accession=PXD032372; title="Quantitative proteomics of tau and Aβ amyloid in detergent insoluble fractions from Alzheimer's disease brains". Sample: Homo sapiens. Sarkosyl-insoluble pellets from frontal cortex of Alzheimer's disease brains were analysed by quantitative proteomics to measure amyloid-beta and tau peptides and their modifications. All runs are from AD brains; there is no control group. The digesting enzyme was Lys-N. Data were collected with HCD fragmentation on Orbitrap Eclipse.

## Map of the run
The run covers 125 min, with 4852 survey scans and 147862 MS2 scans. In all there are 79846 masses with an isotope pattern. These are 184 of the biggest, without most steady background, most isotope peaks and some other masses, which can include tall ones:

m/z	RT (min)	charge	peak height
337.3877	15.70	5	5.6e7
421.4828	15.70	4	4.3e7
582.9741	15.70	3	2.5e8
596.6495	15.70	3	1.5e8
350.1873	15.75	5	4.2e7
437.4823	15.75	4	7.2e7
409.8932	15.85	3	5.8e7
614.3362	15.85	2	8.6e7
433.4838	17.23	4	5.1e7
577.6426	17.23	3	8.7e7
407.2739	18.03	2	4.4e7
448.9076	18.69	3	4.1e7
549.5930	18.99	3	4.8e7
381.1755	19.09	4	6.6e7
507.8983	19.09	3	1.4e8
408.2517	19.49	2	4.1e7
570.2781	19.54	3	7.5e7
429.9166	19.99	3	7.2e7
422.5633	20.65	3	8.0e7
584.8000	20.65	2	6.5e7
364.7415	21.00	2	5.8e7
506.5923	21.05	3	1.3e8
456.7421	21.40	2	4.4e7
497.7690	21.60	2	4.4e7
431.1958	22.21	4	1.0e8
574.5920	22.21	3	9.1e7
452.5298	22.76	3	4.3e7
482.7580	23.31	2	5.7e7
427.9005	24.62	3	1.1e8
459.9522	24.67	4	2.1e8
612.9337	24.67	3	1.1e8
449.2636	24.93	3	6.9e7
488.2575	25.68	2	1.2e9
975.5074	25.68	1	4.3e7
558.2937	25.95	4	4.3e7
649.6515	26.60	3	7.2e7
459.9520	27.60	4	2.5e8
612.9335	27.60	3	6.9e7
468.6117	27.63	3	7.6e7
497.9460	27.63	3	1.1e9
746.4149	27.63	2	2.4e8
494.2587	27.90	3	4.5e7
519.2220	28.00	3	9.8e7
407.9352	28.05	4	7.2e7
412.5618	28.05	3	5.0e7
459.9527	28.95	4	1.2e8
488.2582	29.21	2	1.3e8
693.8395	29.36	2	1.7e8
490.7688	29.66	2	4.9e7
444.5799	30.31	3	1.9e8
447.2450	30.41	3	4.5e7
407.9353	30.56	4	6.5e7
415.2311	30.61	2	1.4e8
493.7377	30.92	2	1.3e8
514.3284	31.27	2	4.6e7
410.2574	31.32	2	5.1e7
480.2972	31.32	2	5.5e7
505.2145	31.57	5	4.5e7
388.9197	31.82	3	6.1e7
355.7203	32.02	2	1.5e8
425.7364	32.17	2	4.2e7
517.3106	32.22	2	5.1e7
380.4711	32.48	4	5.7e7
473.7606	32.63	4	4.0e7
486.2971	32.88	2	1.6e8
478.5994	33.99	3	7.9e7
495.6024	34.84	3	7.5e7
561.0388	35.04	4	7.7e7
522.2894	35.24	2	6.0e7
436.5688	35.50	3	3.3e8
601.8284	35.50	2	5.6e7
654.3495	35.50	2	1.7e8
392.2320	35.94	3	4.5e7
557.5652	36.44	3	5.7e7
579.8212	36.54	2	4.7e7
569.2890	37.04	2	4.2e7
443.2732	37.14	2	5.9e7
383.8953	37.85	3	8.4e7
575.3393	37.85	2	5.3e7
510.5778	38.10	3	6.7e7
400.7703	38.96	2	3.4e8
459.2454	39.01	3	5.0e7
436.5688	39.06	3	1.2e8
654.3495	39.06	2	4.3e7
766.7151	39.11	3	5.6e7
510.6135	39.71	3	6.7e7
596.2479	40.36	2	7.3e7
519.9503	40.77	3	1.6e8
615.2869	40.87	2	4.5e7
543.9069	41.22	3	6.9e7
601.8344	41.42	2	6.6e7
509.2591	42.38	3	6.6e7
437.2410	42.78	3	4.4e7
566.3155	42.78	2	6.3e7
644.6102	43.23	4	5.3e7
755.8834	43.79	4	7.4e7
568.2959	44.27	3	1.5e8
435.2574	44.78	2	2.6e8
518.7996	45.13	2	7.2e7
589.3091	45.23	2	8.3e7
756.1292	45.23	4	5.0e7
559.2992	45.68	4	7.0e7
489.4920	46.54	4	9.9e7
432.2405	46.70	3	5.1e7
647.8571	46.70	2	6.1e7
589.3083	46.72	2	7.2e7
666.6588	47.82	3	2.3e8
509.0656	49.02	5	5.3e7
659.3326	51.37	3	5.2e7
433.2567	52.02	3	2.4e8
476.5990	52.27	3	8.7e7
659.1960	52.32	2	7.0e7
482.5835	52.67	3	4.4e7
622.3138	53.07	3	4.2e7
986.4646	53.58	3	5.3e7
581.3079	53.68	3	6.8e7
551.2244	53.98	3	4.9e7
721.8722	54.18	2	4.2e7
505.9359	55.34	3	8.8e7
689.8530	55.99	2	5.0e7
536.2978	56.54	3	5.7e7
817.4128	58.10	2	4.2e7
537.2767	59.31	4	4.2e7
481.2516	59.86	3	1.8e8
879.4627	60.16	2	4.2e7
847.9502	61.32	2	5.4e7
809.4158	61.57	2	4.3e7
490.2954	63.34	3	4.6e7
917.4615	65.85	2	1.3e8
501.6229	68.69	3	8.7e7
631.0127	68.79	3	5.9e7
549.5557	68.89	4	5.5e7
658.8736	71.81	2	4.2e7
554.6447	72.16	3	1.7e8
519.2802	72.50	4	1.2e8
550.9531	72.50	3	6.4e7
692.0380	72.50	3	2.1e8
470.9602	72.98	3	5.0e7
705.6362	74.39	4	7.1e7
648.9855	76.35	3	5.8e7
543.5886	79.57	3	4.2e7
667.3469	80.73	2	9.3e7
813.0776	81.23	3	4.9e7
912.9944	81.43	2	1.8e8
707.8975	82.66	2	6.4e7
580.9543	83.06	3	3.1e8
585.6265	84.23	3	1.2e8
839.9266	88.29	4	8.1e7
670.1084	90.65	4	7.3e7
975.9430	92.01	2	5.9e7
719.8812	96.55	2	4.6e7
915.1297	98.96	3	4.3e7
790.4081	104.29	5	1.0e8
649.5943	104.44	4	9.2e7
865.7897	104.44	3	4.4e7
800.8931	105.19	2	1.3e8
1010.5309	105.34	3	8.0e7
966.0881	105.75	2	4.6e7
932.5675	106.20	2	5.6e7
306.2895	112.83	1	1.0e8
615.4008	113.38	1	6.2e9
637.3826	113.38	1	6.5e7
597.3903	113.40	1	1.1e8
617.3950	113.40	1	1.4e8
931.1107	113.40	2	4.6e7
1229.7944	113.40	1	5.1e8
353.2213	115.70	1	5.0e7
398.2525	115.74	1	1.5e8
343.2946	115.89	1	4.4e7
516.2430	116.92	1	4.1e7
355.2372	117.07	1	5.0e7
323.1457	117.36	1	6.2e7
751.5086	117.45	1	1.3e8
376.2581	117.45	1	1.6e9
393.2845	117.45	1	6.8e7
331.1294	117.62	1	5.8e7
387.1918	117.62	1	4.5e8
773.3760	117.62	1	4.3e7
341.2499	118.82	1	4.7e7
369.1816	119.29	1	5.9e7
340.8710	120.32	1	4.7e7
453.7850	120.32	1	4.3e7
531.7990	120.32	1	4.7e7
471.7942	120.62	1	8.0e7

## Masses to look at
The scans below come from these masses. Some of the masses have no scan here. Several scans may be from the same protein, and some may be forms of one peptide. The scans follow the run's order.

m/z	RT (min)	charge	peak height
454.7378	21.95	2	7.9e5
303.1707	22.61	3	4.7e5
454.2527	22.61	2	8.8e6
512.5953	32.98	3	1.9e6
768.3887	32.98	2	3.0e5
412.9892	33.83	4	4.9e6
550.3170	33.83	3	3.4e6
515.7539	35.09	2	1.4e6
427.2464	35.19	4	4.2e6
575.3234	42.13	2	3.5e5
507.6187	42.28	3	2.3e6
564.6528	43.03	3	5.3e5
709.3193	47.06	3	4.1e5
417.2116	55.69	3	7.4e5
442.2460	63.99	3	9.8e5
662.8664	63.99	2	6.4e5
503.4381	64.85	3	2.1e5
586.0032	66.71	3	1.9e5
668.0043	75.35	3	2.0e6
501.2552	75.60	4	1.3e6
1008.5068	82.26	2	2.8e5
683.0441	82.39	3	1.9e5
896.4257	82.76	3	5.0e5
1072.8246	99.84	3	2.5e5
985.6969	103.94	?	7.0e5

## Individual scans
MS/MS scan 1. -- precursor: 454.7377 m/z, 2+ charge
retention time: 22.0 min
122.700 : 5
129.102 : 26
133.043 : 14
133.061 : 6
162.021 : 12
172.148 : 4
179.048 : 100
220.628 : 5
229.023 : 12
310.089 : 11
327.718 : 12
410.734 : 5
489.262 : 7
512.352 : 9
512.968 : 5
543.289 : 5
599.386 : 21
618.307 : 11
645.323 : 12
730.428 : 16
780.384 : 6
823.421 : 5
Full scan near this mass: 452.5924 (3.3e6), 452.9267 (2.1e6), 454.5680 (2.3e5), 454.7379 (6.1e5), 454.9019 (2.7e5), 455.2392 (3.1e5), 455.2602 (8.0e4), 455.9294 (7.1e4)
What each peak is: {"y1 +C(cam)": 179.05, "y2 +M": 310.09, "b5": 512.35, "b6 +S": 599.39, "b7 +M": 730.43, "imm(C(cam))": 133.04}
Plausible peptides:
1. KKAALSMC(cam) (prob. 99%)
Protein: Prostaglandin-H2 D-isomerase (PTGDS, P41222)

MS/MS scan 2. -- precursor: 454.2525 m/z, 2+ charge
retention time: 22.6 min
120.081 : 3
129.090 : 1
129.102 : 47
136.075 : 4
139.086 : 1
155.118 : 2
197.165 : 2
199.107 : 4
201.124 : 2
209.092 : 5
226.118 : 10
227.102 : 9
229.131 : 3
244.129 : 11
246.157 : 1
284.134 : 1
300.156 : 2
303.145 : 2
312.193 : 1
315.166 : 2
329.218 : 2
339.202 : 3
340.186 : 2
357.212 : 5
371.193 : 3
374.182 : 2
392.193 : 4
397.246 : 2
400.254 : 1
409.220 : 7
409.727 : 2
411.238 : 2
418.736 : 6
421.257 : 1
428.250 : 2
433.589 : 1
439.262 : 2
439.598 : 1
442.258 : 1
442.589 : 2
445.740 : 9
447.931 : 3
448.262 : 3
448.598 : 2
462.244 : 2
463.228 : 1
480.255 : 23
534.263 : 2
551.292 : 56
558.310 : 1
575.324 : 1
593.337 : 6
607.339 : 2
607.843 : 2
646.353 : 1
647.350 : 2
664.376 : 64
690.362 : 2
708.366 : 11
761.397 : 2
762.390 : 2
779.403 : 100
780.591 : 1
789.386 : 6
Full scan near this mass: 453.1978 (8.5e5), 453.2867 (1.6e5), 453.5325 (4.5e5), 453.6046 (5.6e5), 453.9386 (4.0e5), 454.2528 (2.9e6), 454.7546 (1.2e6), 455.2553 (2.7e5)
What each peak is: {"y2 +RA": 246.16, "y3 +Y": 409.22, "y4 +A": 480.26, "y5 +A": 551.29, "y6 +I": 664.38, "y7 +D": 779.40, "b2 +KD": 244.13, "b3 +I": 357.21, "b4 +A": 428.25, "b7++ +AYR": 409.73, "y2-NH3": 229.13, "y3-NH3": 392.19, "y4-H2O": 462.24, "y4-NH3": 463.23, "y5-NH3": 534.26, "y6-NH3": 647.35, "y7-H2O": 761.40, "b2-H2O": 226.12, "b2-NH3": 227.10, "b3-H2O": 339.20, "b3-NH3": 340.19, "a3": 329.22, "a4": 400.25, "prec-NH3++": 445.74, "DIA internal": 300.16, "DIAA internal": 371.19, "imm(Y)": 136.08}
Plausible peptides:
1. KDIAAYRA (prob. 99%)
Protein: High mobility group protein B1 (HMGB1, P09429) (or a close relative)

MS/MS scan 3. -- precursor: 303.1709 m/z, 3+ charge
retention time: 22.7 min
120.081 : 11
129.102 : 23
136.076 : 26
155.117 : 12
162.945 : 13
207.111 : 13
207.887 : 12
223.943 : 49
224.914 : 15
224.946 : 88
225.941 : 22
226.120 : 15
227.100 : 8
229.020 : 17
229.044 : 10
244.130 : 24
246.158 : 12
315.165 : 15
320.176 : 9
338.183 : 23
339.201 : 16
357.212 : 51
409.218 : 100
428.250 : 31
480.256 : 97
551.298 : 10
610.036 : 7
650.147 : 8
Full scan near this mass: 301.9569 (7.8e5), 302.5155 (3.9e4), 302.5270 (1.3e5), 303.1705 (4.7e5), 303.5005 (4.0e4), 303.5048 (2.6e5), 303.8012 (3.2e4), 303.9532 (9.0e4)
Same neutral mass as scan 2, in a different charge state and at about the same time. Recurring here: that scan's b2, b3, b4, y2, y3, y4 and y5.
What each peak is: {"y2 +RA": 246.16, "y3 +Y": 409.22, "y4 +A": 480.26, "y5 +A": 551.30, "b2 +KD": 244.13, "b3 +I": 357.21, "b4 +A": 428.25, "b2-H2O": 226.12, "b2-NH3": 227.10, "b3-H2O": 339.20, "imm(Y)": 136.08}
Plausible peptides:
1. KDIAAYRA (prob. 99%)
Protein: High mobility group protein B1 (HMGB1, P09429) (or a close relative)

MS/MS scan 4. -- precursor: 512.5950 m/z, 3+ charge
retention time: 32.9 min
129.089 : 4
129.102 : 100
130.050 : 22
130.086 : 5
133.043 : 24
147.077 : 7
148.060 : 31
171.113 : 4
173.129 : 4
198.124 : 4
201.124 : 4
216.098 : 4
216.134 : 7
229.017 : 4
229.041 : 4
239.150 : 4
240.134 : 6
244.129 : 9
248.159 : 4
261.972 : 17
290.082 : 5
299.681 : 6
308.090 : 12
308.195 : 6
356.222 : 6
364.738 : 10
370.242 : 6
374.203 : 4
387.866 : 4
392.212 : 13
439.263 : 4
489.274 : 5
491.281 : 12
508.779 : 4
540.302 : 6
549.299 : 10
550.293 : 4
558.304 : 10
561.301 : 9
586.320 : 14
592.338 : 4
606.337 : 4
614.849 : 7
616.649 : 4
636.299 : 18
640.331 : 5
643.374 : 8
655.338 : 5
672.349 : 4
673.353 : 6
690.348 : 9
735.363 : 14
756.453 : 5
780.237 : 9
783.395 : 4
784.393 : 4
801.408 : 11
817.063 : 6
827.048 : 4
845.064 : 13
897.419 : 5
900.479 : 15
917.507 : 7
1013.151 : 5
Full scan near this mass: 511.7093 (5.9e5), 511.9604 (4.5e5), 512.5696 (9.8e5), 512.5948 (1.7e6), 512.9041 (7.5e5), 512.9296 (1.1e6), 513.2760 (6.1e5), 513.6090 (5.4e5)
What each peak is: {"y1 +E": 148.06, "y2 +C(cam)": 308.09, "y5 +KSL": 636.30, "y6 +V": 735.36, "b3 +KQL": 370.24, "b5 +SE": 586.32, "b6 +S": 673.35, "b7 +Q": 801.41, "b8 +V": 900.48, "b10++ +KS": 558.30, "b11++ +L": 614.85, "y1-H2O": 130.05, "y2-H2O": 290.08, "b2-H2O": 239.15, "b2-NH3": 240.13, "b4-H2O": 439.26, "b6-H2O": 655.34, "b7-H2O": 783.40, "b7-NH3": 784.39, "b10-H2O++": 549.30, "b11-NH3++": 606.34, "imm(C(cam))": 133.04}
Plausible peptides:
1. KQLSESQVKSLC(cam)E (prob. 99%)
Protein: Serine/threonine-protein phosphatase 2A catalytic subunit alpha isoform (PPP2CA, P67775)

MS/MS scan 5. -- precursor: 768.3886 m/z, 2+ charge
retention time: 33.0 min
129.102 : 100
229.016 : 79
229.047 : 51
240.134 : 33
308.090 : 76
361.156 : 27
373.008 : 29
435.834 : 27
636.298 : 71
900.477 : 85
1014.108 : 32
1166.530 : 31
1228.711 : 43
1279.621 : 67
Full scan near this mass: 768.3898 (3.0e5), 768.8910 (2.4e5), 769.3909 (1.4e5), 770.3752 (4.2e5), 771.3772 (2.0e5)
The same neutral mass as scan 4, at another charge and at about the same time. The peaks in common include scan 4's b8, y2 and y5.
What each peak is: {"y2 +C(cam)E": 308.09, "y5 +KSL": 636.30, "y10": 1166.53, "y11 +L": 1279.62, "b8": 900.48, "b11 +KSL": 1228.71, "b2-NH3": 240.13, "SLC(cam) internal": 361.16}
Plausible peptides:
1. KQLSESQVKSLC(cam)E (prob. 90%)
Protein: Serine/threonine-protein phosphatase 2A catalytic subunit alpha isoform (PPP2CA, P67775)

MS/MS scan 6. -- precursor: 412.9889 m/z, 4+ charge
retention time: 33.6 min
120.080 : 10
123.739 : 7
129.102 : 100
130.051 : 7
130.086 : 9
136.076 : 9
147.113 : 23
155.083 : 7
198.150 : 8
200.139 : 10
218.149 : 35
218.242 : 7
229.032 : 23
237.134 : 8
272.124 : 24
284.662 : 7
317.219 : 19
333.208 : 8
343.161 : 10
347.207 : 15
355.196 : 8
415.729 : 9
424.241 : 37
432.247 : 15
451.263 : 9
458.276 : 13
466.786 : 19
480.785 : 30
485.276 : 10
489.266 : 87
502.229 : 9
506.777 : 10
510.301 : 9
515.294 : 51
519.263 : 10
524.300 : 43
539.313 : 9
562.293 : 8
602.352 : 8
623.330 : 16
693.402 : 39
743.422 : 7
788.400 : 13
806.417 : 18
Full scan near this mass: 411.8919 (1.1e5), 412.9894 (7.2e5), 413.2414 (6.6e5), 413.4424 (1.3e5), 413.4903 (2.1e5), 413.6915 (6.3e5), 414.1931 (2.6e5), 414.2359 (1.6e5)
What each peak is: {"y1 +K": 147.11, "y2 +A": 218.15, "y3 +V": 317.22, "y4 +D": 432.25, "y5 +G": 489.27, "y6 +I": 602.35, "b6": 693.40, "b6++": 347.21, "b8++ +PG": 424.24, "b9++ +L": 480.79, "b10++ +S": 524.30, "y1-H2O": 129.10, "y1-NH3": 130.09, "y2-H2O": 200.14, "b5-NH3": 539.31, "b8-NH3++": 415.73, "b10-H2O++": 515.29, "PG internal": 155.08, "GDV internal": 272.12, "GDVA internal": 343.16, "PGLS internal": 355.20}
Plausible peptides:
1. KIKGEHPGLSIGDVAK (prob. 99%)
Protein: High mobility group protein B1 (HMGB1, P09429) (or a close relative)

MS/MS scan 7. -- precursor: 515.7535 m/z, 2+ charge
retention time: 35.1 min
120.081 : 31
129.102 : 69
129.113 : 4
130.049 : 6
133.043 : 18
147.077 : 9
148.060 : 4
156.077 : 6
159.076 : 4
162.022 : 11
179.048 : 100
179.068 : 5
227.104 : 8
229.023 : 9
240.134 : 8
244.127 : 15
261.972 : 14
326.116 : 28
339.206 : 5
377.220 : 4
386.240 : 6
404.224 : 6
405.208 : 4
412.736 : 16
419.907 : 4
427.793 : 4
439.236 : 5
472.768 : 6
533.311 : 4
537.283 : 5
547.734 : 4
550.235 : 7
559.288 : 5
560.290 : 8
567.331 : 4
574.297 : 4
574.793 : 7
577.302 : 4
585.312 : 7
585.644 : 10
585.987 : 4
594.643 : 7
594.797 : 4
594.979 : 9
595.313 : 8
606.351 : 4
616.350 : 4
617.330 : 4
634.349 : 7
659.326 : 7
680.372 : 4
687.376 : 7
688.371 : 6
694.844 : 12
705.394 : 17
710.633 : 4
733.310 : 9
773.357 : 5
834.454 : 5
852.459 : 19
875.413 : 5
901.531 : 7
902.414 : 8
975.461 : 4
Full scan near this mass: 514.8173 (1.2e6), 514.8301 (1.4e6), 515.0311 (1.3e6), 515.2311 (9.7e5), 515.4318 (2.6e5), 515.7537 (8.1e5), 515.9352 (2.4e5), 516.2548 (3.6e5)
What each peak is: {"y1 +C(cam)": 179.05, "y2 +F": 326.12, "y6": 773.36, "y7 +E": 902.41, "b3 +KEK": 386.24, "b4 +F": 533.31, "b5 +T": 634.35, "b6 +A": 705.39, "b7 +F": 852.46, "b2-H2O": 240.13, "b5-H2O": 616.35, "b5-NH3": 617.33, "b6-H2O": 687.38, "b6-NH3": 688.37, "b7-H2O": 834.45, "KFT internal": 377.22, "imm(F)": 120.08, "imm(C(cam))": 133.04}
Plausible peptides:
1. KEKFTAFC(cam) (prob. 99%)
Protein: Prostaglandin-H2 D-isomerase (PTGDS, P41222)

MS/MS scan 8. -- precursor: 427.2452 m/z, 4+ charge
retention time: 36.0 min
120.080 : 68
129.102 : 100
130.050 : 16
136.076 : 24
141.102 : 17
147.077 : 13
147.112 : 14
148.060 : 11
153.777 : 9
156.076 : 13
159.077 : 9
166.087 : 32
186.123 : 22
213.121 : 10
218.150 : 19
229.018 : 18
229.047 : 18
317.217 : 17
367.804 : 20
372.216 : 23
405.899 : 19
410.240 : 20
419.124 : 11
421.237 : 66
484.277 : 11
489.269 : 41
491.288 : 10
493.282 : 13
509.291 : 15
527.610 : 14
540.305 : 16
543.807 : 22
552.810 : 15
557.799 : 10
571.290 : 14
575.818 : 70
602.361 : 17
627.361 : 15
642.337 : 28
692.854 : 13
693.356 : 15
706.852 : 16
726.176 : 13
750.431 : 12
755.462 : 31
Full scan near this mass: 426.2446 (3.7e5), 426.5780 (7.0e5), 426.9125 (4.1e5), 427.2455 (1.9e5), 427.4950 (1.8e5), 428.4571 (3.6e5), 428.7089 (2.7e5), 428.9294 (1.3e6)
What each peak is: {"y1 +K": 147.11, "y2 +A": 218.15, "y3 +V": 317.22, "y5 +GD": 489.27, "y6 +I": 602.36, "b1 +(cam)-K": 186.12, "b6": 750.43, "b9++ +PGL": 509.29, "b10++ +S": 552.81, "y1-H2O": 129.10, "y9-H2O++": 421.24, "b2-H2O++": 141.10, "b10-H2O++": 543.81}
Plausible peptides:
1. (cam)-KIKGEHPGLSIGDVAK (prob. 25%)
2. KIKGEH(cam)PGLSIGDVAK (prob. 25%)
3. K(cam)IKGEHPGLSIGDVAK (prob. 15%)
4. KIK(cam)GEHPGLSIGDVAK (prob. 5%)
Protein: High mobility group protein B1 (HMGB1, P09429) (or a close relative), if the peptide is right

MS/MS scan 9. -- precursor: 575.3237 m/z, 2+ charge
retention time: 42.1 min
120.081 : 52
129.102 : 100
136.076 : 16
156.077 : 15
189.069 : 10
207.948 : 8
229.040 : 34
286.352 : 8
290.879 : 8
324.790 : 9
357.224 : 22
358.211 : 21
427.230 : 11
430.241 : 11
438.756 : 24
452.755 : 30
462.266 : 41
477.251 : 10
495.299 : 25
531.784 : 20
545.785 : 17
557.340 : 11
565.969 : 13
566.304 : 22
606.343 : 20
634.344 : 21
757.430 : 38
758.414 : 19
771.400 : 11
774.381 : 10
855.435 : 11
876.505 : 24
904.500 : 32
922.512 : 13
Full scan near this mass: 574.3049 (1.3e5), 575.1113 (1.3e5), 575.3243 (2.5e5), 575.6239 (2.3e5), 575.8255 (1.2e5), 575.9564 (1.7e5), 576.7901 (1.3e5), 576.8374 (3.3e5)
What each peak is: no assignments
Plausible peptides: not identified

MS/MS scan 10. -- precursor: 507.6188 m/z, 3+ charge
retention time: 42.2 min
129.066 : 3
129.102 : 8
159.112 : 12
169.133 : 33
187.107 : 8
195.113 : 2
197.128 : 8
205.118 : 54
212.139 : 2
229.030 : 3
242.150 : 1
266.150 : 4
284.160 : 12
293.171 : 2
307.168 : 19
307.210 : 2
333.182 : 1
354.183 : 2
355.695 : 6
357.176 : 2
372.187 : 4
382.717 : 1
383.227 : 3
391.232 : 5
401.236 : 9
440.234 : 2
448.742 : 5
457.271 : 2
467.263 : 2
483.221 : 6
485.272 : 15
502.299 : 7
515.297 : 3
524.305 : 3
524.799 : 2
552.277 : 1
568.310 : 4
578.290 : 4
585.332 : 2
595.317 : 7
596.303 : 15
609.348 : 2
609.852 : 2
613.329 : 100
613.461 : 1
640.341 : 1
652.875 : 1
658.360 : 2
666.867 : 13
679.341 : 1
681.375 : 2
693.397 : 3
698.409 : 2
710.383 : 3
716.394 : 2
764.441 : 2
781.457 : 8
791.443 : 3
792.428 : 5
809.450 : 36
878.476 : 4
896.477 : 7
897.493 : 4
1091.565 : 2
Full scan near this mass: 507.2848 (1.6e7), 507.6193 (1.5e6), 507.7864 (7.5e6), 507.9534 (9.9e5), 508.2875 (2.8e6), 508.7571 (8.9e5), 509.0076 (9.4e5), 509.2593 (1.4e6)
What each peak is: {"y13++": 640.34, "b6": 693.40, "b10++": 524.31, "b12++ +IG": 609.35, "b13++ +D": 666.87, "b14++ +V": 716.39, "b10-H2O++": 515.30, "b13-NH3++": 658.36, "b12++ 13C": 609.85}
Plausible peptides:
1. KIKGEHPGLSIGDVA (prob. 90%)
Protein: High mobility group protein B1 (HMGB1, P09429) (or a close relative)

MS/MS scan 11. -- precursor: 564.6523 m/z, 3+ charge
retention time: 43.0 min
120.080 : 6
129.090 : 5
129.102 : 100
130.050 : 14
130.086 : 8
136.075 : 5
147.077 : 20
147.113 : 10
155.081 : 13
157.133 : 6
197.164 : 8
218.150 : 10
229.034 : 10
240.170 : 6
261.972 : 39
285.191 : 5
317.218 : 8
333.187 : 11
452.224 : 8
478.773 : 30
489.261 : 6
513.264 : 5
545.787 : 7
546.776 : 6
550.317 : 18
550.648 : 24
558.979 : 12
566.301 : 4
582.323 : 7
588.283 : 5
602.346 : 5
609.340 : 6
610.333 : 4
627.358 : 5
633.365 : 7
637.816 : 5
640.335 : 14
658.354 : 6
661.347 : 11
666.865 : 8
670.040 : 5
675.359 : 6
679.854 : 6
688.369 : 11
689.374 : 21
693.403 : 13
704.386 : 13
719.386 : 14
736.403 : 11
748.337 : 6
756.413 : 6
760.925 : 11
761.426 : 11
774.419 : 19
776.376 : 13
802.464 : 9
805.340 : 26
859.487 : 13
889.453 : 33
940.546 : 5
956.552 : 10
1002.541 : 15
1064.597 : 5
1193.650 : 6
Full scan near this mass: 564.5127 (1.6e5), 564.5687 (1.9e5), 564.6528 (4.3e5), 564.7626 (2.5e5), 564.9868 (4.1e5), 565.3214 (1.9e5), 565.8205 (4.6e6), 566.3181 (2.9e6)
Relative to scan 6, this peptide measures about 43.01 Da heavier. The peaks in common include that scan's y1, y2, y3, y5 and y6. Shifted by that mass: scan 6's b6 to 736.40.
What each peak is: {"y1 +K": 147.11, "y2 +A": 218.15, "y3 +V": 317.22, "y5 +GD": 489.26, "y6 +I": 602.35, "y7 +S": 689.37, "y8 +L": 802.46, "y9 +G": 859.49, "y10++ +P": 478.77, "y13++ +GEH": 640.34, "y14++ +K": 704.39, "y15++ +I": 760.93, "b2 +(carb)-KI": 285.19, "b6": 736.40, "b13++": 688.37, "y1-H2O": 129.10, "y1-NH3": 130.09, "b5-NH3": 582.32, "b6-NH3": 719.39, "b13-NH3++": 679.85, "prec-NH3+++": 558.98, "KGEH internal": 452.22, "y15++ 13C": 761.43}
Plausible peptides:
1. (carb)-KIKGEHPGLSIGDVAK (prob. 75%)
2. K(carb)IKGEHPGLSIGDVAK (prob. 15%)
Protein: High mobility group protein B1 (HMGB1, P09429) (or a close relative)

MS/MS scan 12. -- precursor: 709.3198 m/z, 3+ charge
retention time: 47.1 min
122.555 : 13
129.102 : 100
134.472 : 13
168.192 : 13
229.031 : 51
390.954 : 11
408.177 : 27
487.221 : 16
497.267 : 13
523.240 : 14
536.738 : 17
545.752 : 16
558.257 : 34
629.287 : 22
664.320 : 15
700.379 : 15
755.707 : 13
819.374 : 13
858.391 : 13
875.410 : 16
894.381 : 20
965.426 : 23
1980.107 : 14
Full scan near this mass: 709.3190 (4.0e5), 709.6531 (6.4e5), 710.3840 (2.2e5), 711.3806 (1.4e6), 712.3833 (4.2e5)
What each peak is: {"y3 +PYE": 408.18, "y5 +KQ": 664.32, "y7 +DD": 894.38, "y8 +A": 965.43, "b7": 875.41, "b9++ +NT": 545.75, "b5-NH3": 558.26, "b7-NH3": 858.39, "b9-H2O++": 536.74}
Plausible peptides:
1. KLGEM(ox)WNNTAADDKQPYE (prob. 90%)
Protein: High mobility group protein B1 (HMGB1, P09429)

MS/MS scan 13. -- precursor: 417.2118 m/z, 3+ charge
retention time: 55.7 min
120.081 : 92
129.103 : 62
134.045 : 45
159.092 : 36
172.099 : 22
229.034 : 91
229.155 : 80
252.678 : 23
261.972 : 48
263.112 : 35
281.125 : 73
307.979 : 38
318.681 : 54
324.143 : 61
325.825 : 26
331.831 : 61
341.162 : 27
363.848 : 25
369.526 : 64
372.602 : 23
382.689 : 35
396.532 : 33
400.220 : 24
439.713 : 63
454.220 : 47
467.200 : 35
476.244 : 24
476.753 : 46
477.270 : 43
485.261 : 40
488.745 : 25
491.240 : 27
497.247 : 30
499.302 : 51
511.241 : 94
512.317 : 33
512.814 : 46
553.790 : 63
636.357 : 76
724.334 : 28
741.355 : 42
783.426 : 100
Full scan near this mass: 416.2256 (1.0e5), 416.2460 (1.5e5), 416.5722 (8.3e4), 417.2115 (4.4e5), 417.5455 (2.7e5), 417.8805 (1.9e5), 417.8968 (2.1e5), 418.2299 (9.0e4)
What each peak is: {"y2 +PL": 229.16, "y4 +RN": 499.30, "y5 +H": 636.36, "y5++": 318.68, "y6 +F": 783.43, "y7++ +W": 485.26, "y8++ +H": 553.79, "y8+++": 369.53, "b2 +(ac)-TH": 281.13, "b3 +W": 467.20, "b6++ +FHR": 454.22, "b7++ +N": 511.24, "b2-H2O": 263.11, "HW internal": 324.14, "imm(F)": 120.08, "imm(W)": 159.09}
Plausible peptides:
1. (ac)-THWFHRNPL (prob. 99%)
Protein: BRO1 domain-containing protein BROX (BROX, Q5VW32)

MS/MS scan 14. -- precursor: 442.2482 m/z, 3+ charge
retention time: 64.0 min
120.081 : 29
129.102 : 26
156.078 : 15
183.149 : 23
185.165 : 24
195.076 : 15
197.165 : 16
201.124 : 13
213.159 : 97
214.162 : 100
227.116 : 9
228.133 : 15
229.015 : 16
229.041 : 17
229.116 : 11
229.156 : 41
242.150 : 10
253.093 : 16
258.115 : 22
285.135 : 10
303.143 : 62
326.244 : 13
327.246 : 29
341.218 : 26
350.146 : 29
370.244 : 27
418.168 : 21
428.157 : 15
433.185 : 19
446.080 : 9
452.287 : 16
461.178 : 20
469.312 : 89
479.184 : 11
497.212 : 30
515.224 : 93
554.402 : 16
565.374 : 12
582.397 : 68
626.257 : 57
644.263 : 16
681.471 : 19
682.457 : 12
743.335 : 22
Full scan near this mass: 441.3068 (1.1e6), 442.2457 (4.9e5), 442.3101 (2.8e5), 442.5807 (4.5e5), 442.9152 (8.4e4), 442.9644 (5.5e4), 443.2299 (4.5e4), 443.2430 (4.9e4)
What each peak is: {"y2 +HF": 303.14, "y3 +D": 418.17, "y4 +P": 515.22, "y4++": 258.12, "y5 +E": 644.26, "y6 +V": 743.34, "b3 +KIQ": 370.24, "b4 +V": 469.31, "b5 +L": 582.40, "b6 +V": 681.47, "y2-H2O": 285.14, "y4-H2O": 497.21, "y5-H2O": 626.26, "b4-NH3": 452.29, "b5-NH3": 565.37, "a5": 554.40, "VL-CO internal": 185.17, "VE-CO internal": 201.12, "VL internal": 213.16, "QV internal": 228.13, "VE internal": 229.12, "IQ internal": 242.15, "DH internal": 253.09, "IQV internal": 341.22, "PDH internal": 350.15, "EPDH internal": 479.18, "imm(F)": 120.08}
Plausible peptides:
1. KIQVLVEPDHF (prob. 99%)
Protein: Galectin-3 (LGALS3, P17931)

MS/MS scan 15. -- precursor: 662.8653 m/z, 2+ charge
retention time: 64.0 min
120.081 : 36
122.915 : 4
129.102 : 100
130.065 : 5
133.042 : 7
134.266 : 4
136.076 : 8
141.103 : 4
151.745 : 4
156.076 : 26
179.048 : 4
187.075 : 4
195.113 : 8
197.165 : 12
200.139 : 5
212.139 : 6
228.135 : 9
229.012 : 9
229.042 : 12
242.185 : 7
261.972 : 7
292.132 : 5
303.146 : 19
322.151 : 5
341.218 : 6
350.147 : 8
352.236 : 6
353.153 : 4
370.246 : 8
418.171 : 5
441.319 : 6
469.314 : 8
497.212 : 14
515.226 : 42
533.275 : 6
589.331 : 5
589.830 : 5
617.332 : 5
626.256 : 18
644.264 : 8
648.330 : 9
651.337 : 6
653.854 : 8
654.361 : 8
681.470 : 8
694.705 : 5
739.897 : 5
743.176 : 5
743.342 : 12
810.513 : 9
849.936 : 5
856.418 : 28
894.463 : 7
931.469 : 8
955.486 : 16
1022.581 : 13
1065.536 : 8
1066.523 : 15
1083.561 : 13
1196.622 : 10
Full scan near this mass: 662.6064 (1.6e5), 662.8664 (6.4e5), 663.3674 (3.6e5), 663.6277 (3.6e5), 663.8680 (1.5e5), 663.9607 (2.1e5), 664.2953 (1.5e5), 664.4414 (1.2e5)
The same neutral mass as scan 14, at another charge and at about the same time. Recurring here: that scan's b3, b4, b6, y2, y3, y4, y5 and y6.
What each peak is: {"y2 +HF": 303.15, "y3 +D": 418.17, "y4 +P": 515.23, "y5 +E": 644.26, "y6 +V": 743.34, "y7 +L": 856.42, "y8 +V": 955.49, "y9 +Q": 1083.56, "y10 +I": 1196.62, "b2 +KI": 242.19, "b3 +Q": 370.25, "b4 +V": 469.31, "b6 +LV": 681.47, "b7 +E": 810.51, "b9 +PD": 1022.58, "y4-H2O": 497.21, "y5-H2O": 626.26, "y9-H2O": 1065.54, "y9-NH3": 1066.52, "y9-H2O++": 533.28, "b3-H2O": 352.24, "a4": 441.32, "prec-H2O++": 653.85, "prec-NH3++": 654.36, "QV-CO internal": 200.14, "QV internal": 228.14, "IQV internal": 341.22, "PDH internal": 350.15, "imm(F)": 120.08}
Plausible peptides:
1. KIQVLVEPDHF (prob. 99%)
Protein: Galectin-3 (LGALS3, P17931)

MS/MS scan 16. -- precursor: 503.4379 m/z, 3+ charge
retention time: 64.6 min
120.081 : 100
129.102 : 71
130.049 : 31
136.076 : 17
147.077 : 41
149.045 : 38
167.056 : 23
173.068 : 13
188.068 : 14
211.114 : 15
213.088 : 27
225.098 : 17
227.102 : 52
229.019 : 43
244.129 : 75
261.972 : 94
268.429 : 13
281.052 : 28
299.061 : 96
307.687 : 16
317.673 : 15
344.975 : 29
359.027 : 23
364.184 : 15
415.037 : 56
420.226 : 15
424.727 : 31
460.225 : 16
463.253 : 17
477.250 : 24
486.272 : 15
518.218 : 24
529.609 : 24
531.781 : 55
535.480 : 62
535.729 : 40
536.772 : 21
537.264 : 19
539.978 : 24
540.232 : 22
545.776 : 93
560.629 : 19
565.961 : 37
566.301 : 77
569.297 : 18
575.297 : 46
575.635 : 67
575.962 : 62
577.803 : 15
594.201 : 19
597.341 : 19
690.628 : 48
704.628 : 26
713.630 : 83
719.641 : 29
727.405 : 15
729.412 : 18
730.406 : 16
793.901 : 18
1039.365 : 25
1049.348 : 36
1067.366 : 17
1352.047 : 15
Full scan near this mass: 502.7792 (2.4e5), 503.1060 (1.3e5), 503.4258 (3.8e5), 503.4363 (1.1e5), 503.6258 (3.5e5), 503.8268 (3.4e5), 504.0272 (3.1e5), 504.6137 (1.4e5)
What each peak is: no assignments
Plausible peptides: none found

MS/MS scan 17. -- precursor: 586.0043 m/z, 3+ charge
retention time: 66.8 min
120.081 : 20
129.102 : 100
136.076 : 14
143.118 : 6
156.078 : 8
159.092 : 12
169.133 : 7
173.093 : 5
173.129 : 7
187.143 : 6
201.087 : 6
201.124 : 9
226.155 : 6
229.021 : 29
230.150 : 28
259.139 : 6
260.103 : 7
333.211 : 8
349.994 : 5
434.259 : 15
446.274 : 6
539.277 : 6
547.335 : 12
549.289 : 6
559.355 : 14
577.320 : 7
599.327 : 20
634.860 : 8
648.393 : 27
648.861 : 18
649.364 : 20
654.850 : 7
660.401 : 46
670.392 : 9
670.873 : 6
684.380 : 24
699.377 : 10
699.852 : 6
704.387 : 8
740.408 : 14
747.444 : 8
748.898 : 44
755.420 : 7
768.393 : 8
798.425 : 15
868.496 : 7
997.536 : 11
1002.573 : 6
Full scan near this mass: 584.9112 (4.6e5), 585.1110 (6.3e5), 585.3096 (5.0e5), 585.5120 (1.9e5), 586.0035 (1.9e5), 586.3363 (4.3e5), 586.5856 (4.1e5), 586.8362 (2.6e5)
What each peak is: {"y5": 559.36, "y6 +T": 660.40, "y9 +NEV": 1002.57, "b2 +KT": 230.15, "b8": 868.50, "b9 +E": 997.54, "b11++ +VT": 599.33, "y14-NH3++": 755.42}
Plausible peptides:
1. KTPVTQVNEVTGTLRI (prob. 90%)
Protein: Large ribosomal subunit protein mL49 (MRPL49, Q13405)

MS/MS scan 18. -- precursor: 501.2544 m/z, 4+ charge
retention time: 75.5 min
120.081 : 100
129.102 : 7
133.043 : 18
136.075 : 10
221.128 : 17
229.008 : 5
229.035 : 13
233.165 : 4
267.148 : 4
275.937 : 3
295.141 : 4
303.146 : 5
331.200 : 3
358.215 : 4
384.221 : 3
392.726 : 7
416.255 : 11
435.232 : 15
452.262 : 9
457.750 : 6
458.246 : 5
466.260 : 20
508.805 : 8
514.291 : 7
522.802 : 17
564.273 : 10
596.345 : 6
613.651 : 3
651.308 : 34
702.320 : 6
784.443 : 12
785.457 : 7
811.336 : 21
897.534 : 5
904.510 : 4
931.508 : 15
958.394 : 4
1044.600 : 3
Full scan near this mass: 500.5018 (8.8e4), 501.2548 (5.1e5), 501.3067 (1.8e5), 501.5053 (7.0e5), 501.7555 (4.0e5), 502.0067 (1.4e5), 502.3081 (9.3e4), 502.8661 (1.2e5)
What each peak is: {"y3 +YRP": 435.23, "y4 +E": 564.27, "y5 +S": 651.31, "y6 +C(cam)": 811.34, "y7 +F": 958.39, "b7": 784.44, "b7++": 392.73, "b8 +F": 931.51, "b8++": 466.26, "b9 +L": 1044.60, "b9++": 522.80, "b10++ +F": 596.35, "b8-NH3++": 457.75, "b9-NH3++": 514.29, "FF-CO internal": 267.15, "FF internal": 295.14, "imm(F)": 120.08, "imm(C(cam))": 133.04, "imm(Y)": 136.08}
Plausible peptides:
1. KRPPSAFFLFC(cam)SEYRP (prob. 90%)
Protein: High mobility group protein B1 (HMGB1, P09429)

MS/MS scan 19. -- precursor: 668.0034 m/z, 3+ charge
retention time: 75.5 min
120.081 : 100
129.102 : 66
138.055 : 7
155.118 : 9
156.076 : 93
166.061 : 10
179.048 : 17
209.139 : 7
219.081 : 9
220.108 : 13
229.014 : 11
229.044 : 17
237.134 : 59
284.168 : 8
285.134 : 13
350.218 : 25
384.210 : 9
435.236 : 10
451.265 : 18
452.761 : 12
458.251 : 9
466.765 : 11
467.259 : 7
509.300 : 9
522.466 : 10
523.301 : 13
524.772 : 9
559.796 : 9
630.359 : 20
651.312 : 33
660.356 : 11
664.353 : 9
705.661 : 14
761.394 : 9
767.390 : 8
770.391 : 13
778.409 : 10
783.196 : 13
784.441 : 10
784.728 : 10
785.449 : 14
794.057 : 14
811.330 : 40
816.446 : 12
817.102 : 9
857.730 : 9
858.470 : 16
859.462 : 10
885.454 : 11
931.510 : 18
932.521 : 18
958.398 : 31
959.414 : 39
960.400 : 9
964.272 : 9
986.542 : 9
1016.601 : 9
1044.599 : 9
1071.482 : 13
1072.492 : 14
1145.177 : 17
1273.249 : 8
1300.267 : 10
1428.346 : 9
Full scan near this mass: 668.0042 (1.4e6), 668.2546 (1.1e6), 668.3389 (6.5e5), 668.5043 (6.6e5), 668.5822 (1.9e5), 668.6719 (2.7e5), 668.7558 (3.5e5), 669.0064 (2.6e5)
The same neutral mass as scan 18, in a different charge state and at about the same time. The peaks in common include that scan's b7, b8, b9, y3, y5, y6 and y7.
What each peak is: {"y3 +YRP": 435.24, "y5 +SE": 651.31, "y6 +C(cam)": 811.33, "y7 +F": 958.40, "y8 +L": 1071.48, "b7": 784.44, "b8 +F": 931.51, "b9 +L": 1044.60, "b7-NH3++": 384.21, "a9": 1016.60, "imm(F)": 120.08, "b8 13C": 932.52, "y8 13C": 1072.49}
Plausible peptides:
1. KRPPSAFFLFC(cam)SEYRP (prob. 90%)
Protein: High mobility group protein B1 (HMGB1, P09429)

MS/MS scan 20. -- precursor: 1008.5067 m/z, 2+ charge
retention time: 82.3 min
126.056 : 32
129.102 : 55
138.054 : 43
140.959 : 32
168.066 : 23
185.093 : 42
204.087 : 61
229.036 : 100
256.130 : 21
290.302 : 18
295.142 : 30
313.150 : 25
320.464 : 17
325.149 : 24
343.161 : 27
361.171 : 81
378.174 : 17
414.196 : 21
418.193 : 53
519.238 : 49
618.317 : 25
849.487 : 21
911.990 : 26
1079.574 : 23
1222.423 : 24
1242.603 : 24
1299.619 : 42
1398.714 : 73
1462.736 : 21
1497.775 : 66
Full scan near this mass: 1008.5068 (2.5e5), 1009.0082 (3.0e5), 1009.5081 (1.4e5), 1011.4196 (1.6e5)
What each peak is: {"y4": 361.17, "y5 +G": 418.19, "y6 +T": 519.24, "y7 +V": 618.32, "b11": 1242.60, "b12 +G": 1299.62, "b13 +V": 1398.71, "b14 +V": 1497.78, "y4-H2O": 343.16, "TGP internal": 256.13, "GPSA internal": 313.15}
Plausible peptides:
1. KATAPVSFNYYGVVTGPSAS (prob. 90%)
Protein: BRO1 domain-containing protein BROX (BROX, Q5VW32)

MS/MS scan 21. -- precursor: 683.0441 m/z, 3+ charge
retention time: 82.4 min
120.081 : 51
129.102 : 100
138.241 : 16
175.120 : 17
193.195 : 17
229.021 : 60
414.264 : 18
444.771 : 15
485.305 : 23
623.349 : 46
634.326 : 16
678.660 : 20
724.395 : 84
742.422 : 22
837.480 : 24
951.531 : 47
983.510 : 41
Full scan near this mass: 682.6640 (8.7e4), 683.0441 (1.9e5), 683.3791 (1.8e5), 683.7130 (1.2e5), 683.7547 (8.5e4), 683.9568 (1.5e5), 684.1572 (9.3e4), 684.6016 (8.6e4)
What each peak is: {"y1 +R": 175.12, "y5": 623.35, "y6 +T": 724.40, "y7 +L": 837.48, "y8 +N": 951.53, "b4": 414.26, "b5 +A": 485.31, "b11": 983.51, "imm(F)": 120.08}
Plausible peptides:
1. KSVVAPATDGGLNLTSTFLR (prob. 90%)
Protein: Prostaglandin-H2 D-isomerase (PTGDS, P41222)

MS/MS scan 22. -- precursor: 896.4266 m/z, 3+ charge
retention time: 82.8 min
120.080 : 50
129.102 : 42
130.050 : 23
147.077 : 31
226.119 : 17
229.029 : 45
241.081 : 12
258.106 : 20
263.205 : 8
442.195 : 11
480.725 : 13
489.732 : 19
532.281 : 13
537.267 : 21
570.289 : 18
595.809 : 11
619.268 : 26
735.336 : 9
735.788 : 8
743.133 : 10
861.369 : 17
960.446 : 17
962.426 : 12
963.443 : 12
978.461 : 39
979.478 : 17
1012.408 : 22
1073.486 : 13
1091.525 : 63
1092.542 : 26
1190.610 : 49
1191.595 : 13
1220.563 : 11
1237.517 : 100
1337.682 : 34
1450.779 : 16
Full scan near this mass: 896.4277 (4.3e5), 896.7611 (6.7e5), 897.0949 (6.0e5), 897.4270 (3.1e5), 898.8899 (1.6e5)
What each peak is: {"y1 +Q": 147.08, "y8": 1012.41, "y10 +PQ": 1237.52, "y10++": 619.27, "y16++": 963.44, "b5": 532.28, "b9": 978.46, "b9++": 489.73, "b10 +I": 1091.53, "b11 +V": 1190.61, "b11++": 595.81, "b12 +F": 1337.68, "b13 +L": 1450.78, "y1-NH3": 130.05, "y2-H2O": 258.11, "b9-H2O": 960.45, "b9-H2O++": 480.73, "b10-H2O++": 537.27, "PQ internal": 226.12, "PQTD internal": 442.20, "PQTDK internal": 570.29, "imm(F)": 120.08}
Plausible peptides:
1. KAQGFTEDTIVFLPQTDKC(cam)MTEQ (prob. 90%)
Protein: Prostaglandin-H2 D-isomerase (PTGDS, P41222)

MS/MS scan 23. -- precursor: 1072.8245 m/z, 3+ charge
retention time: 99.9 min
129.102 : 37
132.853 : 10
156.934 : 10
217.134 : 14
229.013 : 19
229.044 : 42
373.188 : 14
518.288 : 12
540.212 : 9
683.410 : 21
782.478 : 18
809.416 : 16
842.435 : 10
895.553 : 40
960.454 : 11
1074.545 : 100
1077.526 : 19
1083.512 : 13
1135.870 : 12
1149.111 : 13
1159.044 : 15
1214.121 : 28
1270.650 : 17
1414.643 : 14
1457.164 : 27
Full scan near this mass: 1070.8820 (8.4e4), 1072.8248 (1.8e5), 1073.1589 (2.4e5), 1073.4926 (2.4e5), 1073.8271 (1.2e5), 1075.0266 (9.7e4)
What each peak is: no assignments
Plausible peptides: unknown

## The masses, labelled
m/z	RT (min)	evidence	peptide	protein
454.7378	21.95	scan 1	KKAALSMC(cam)	PTGDS
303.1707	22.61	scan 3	KDIAAYRA	HMGB1 (or a close relative)
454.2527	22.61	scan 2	KDIAAYRA	HMGB1 (or a close relative)
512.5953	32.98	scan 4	KQLSESQVKSLC(cam)E	PPP2CA
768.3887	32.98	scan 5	KQLSESQVKSLC(cam)E	PPP2CA
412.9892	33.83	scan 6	KIKGEHPGLSIGDVAK	HMGB1 (or a close relative)
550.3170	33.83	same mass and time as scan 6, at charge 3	KIKGEHPGLSIGDVAK	HMGB1 (or a close relative)
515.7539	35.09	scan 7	KEKFTAFC(cam)	PTGDS
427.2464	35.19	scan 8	(cam)-KIKGEHPGLSIGDVAK (only a guess)	HMGB1 (or a close relative), if the peptide is right
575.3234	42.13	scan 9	unlabelled	-
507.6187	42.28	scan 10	KIKGEHPGLSIGDVA	HMGB1 (or a close relative)
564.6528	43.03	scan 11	(carb)-KIKGEHPGLSIGDVAK (site uncertain)	HMGB1 (or a close relative)
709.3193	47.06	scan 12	KLGEM(ox)WNNTAADDKQPYE	HMGB1
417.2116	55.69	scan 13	(ac)-THWFHRNPL	BROX
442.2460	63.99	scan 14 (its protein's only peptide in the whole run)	KIQVLVEPDHF	LGALS3 (rests on one peptide)
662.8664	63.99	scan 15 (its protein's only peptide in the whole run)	KIQVLVEPDHF	LGALS3 (rests on one peptide)
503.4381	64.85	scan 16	unlabelled	-
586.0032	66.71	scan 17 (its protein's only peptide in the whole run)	KTPVTQVNEVTGTLRI	MRPL49 (rests on one peptide)
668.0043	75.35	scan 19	KRPPSAFFLFC(cam)SEYRP	HMGB1
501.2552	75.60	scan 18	KRPPSAFFLFC(cam)SEYRP	HMGB1
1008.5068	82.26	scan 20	KATAPVSFNYYGVVTGPSAS	BROX
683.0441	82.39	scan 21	KSVVAPATDGGLNLTSTFLR	PTGDS
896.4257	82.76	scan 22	KAQGFTEDTIVFLPQTDKC(cam)MTEQ	PTGDS
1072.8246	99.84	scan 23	unlabelled	-
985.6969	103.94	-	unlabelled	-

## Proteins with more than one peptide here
- Scans 1, 7, 21 and 22: 4 peptides of Prostaglandin-H2 D-isomerase (PTGDS, P41222). These scans cover residues 58-85 and 160-190 of its 190 residues.
- Scans 2, 3, 6, 10, 11, 12, 18 and 19: 5 peptides of High mobility group protein B1 (HMGB1, P09429). These scans cover residues 96-145 and 157-164 of its 215 residues. 3 of the peptides could also come from a close relative. Scan 8 may belong here too.
- Scans 13 and 20: 2 peptides of BRO1 domain-containing protein BROX (BROX, Q5VW32). These scans cover residues 2-30 of its 411 residues.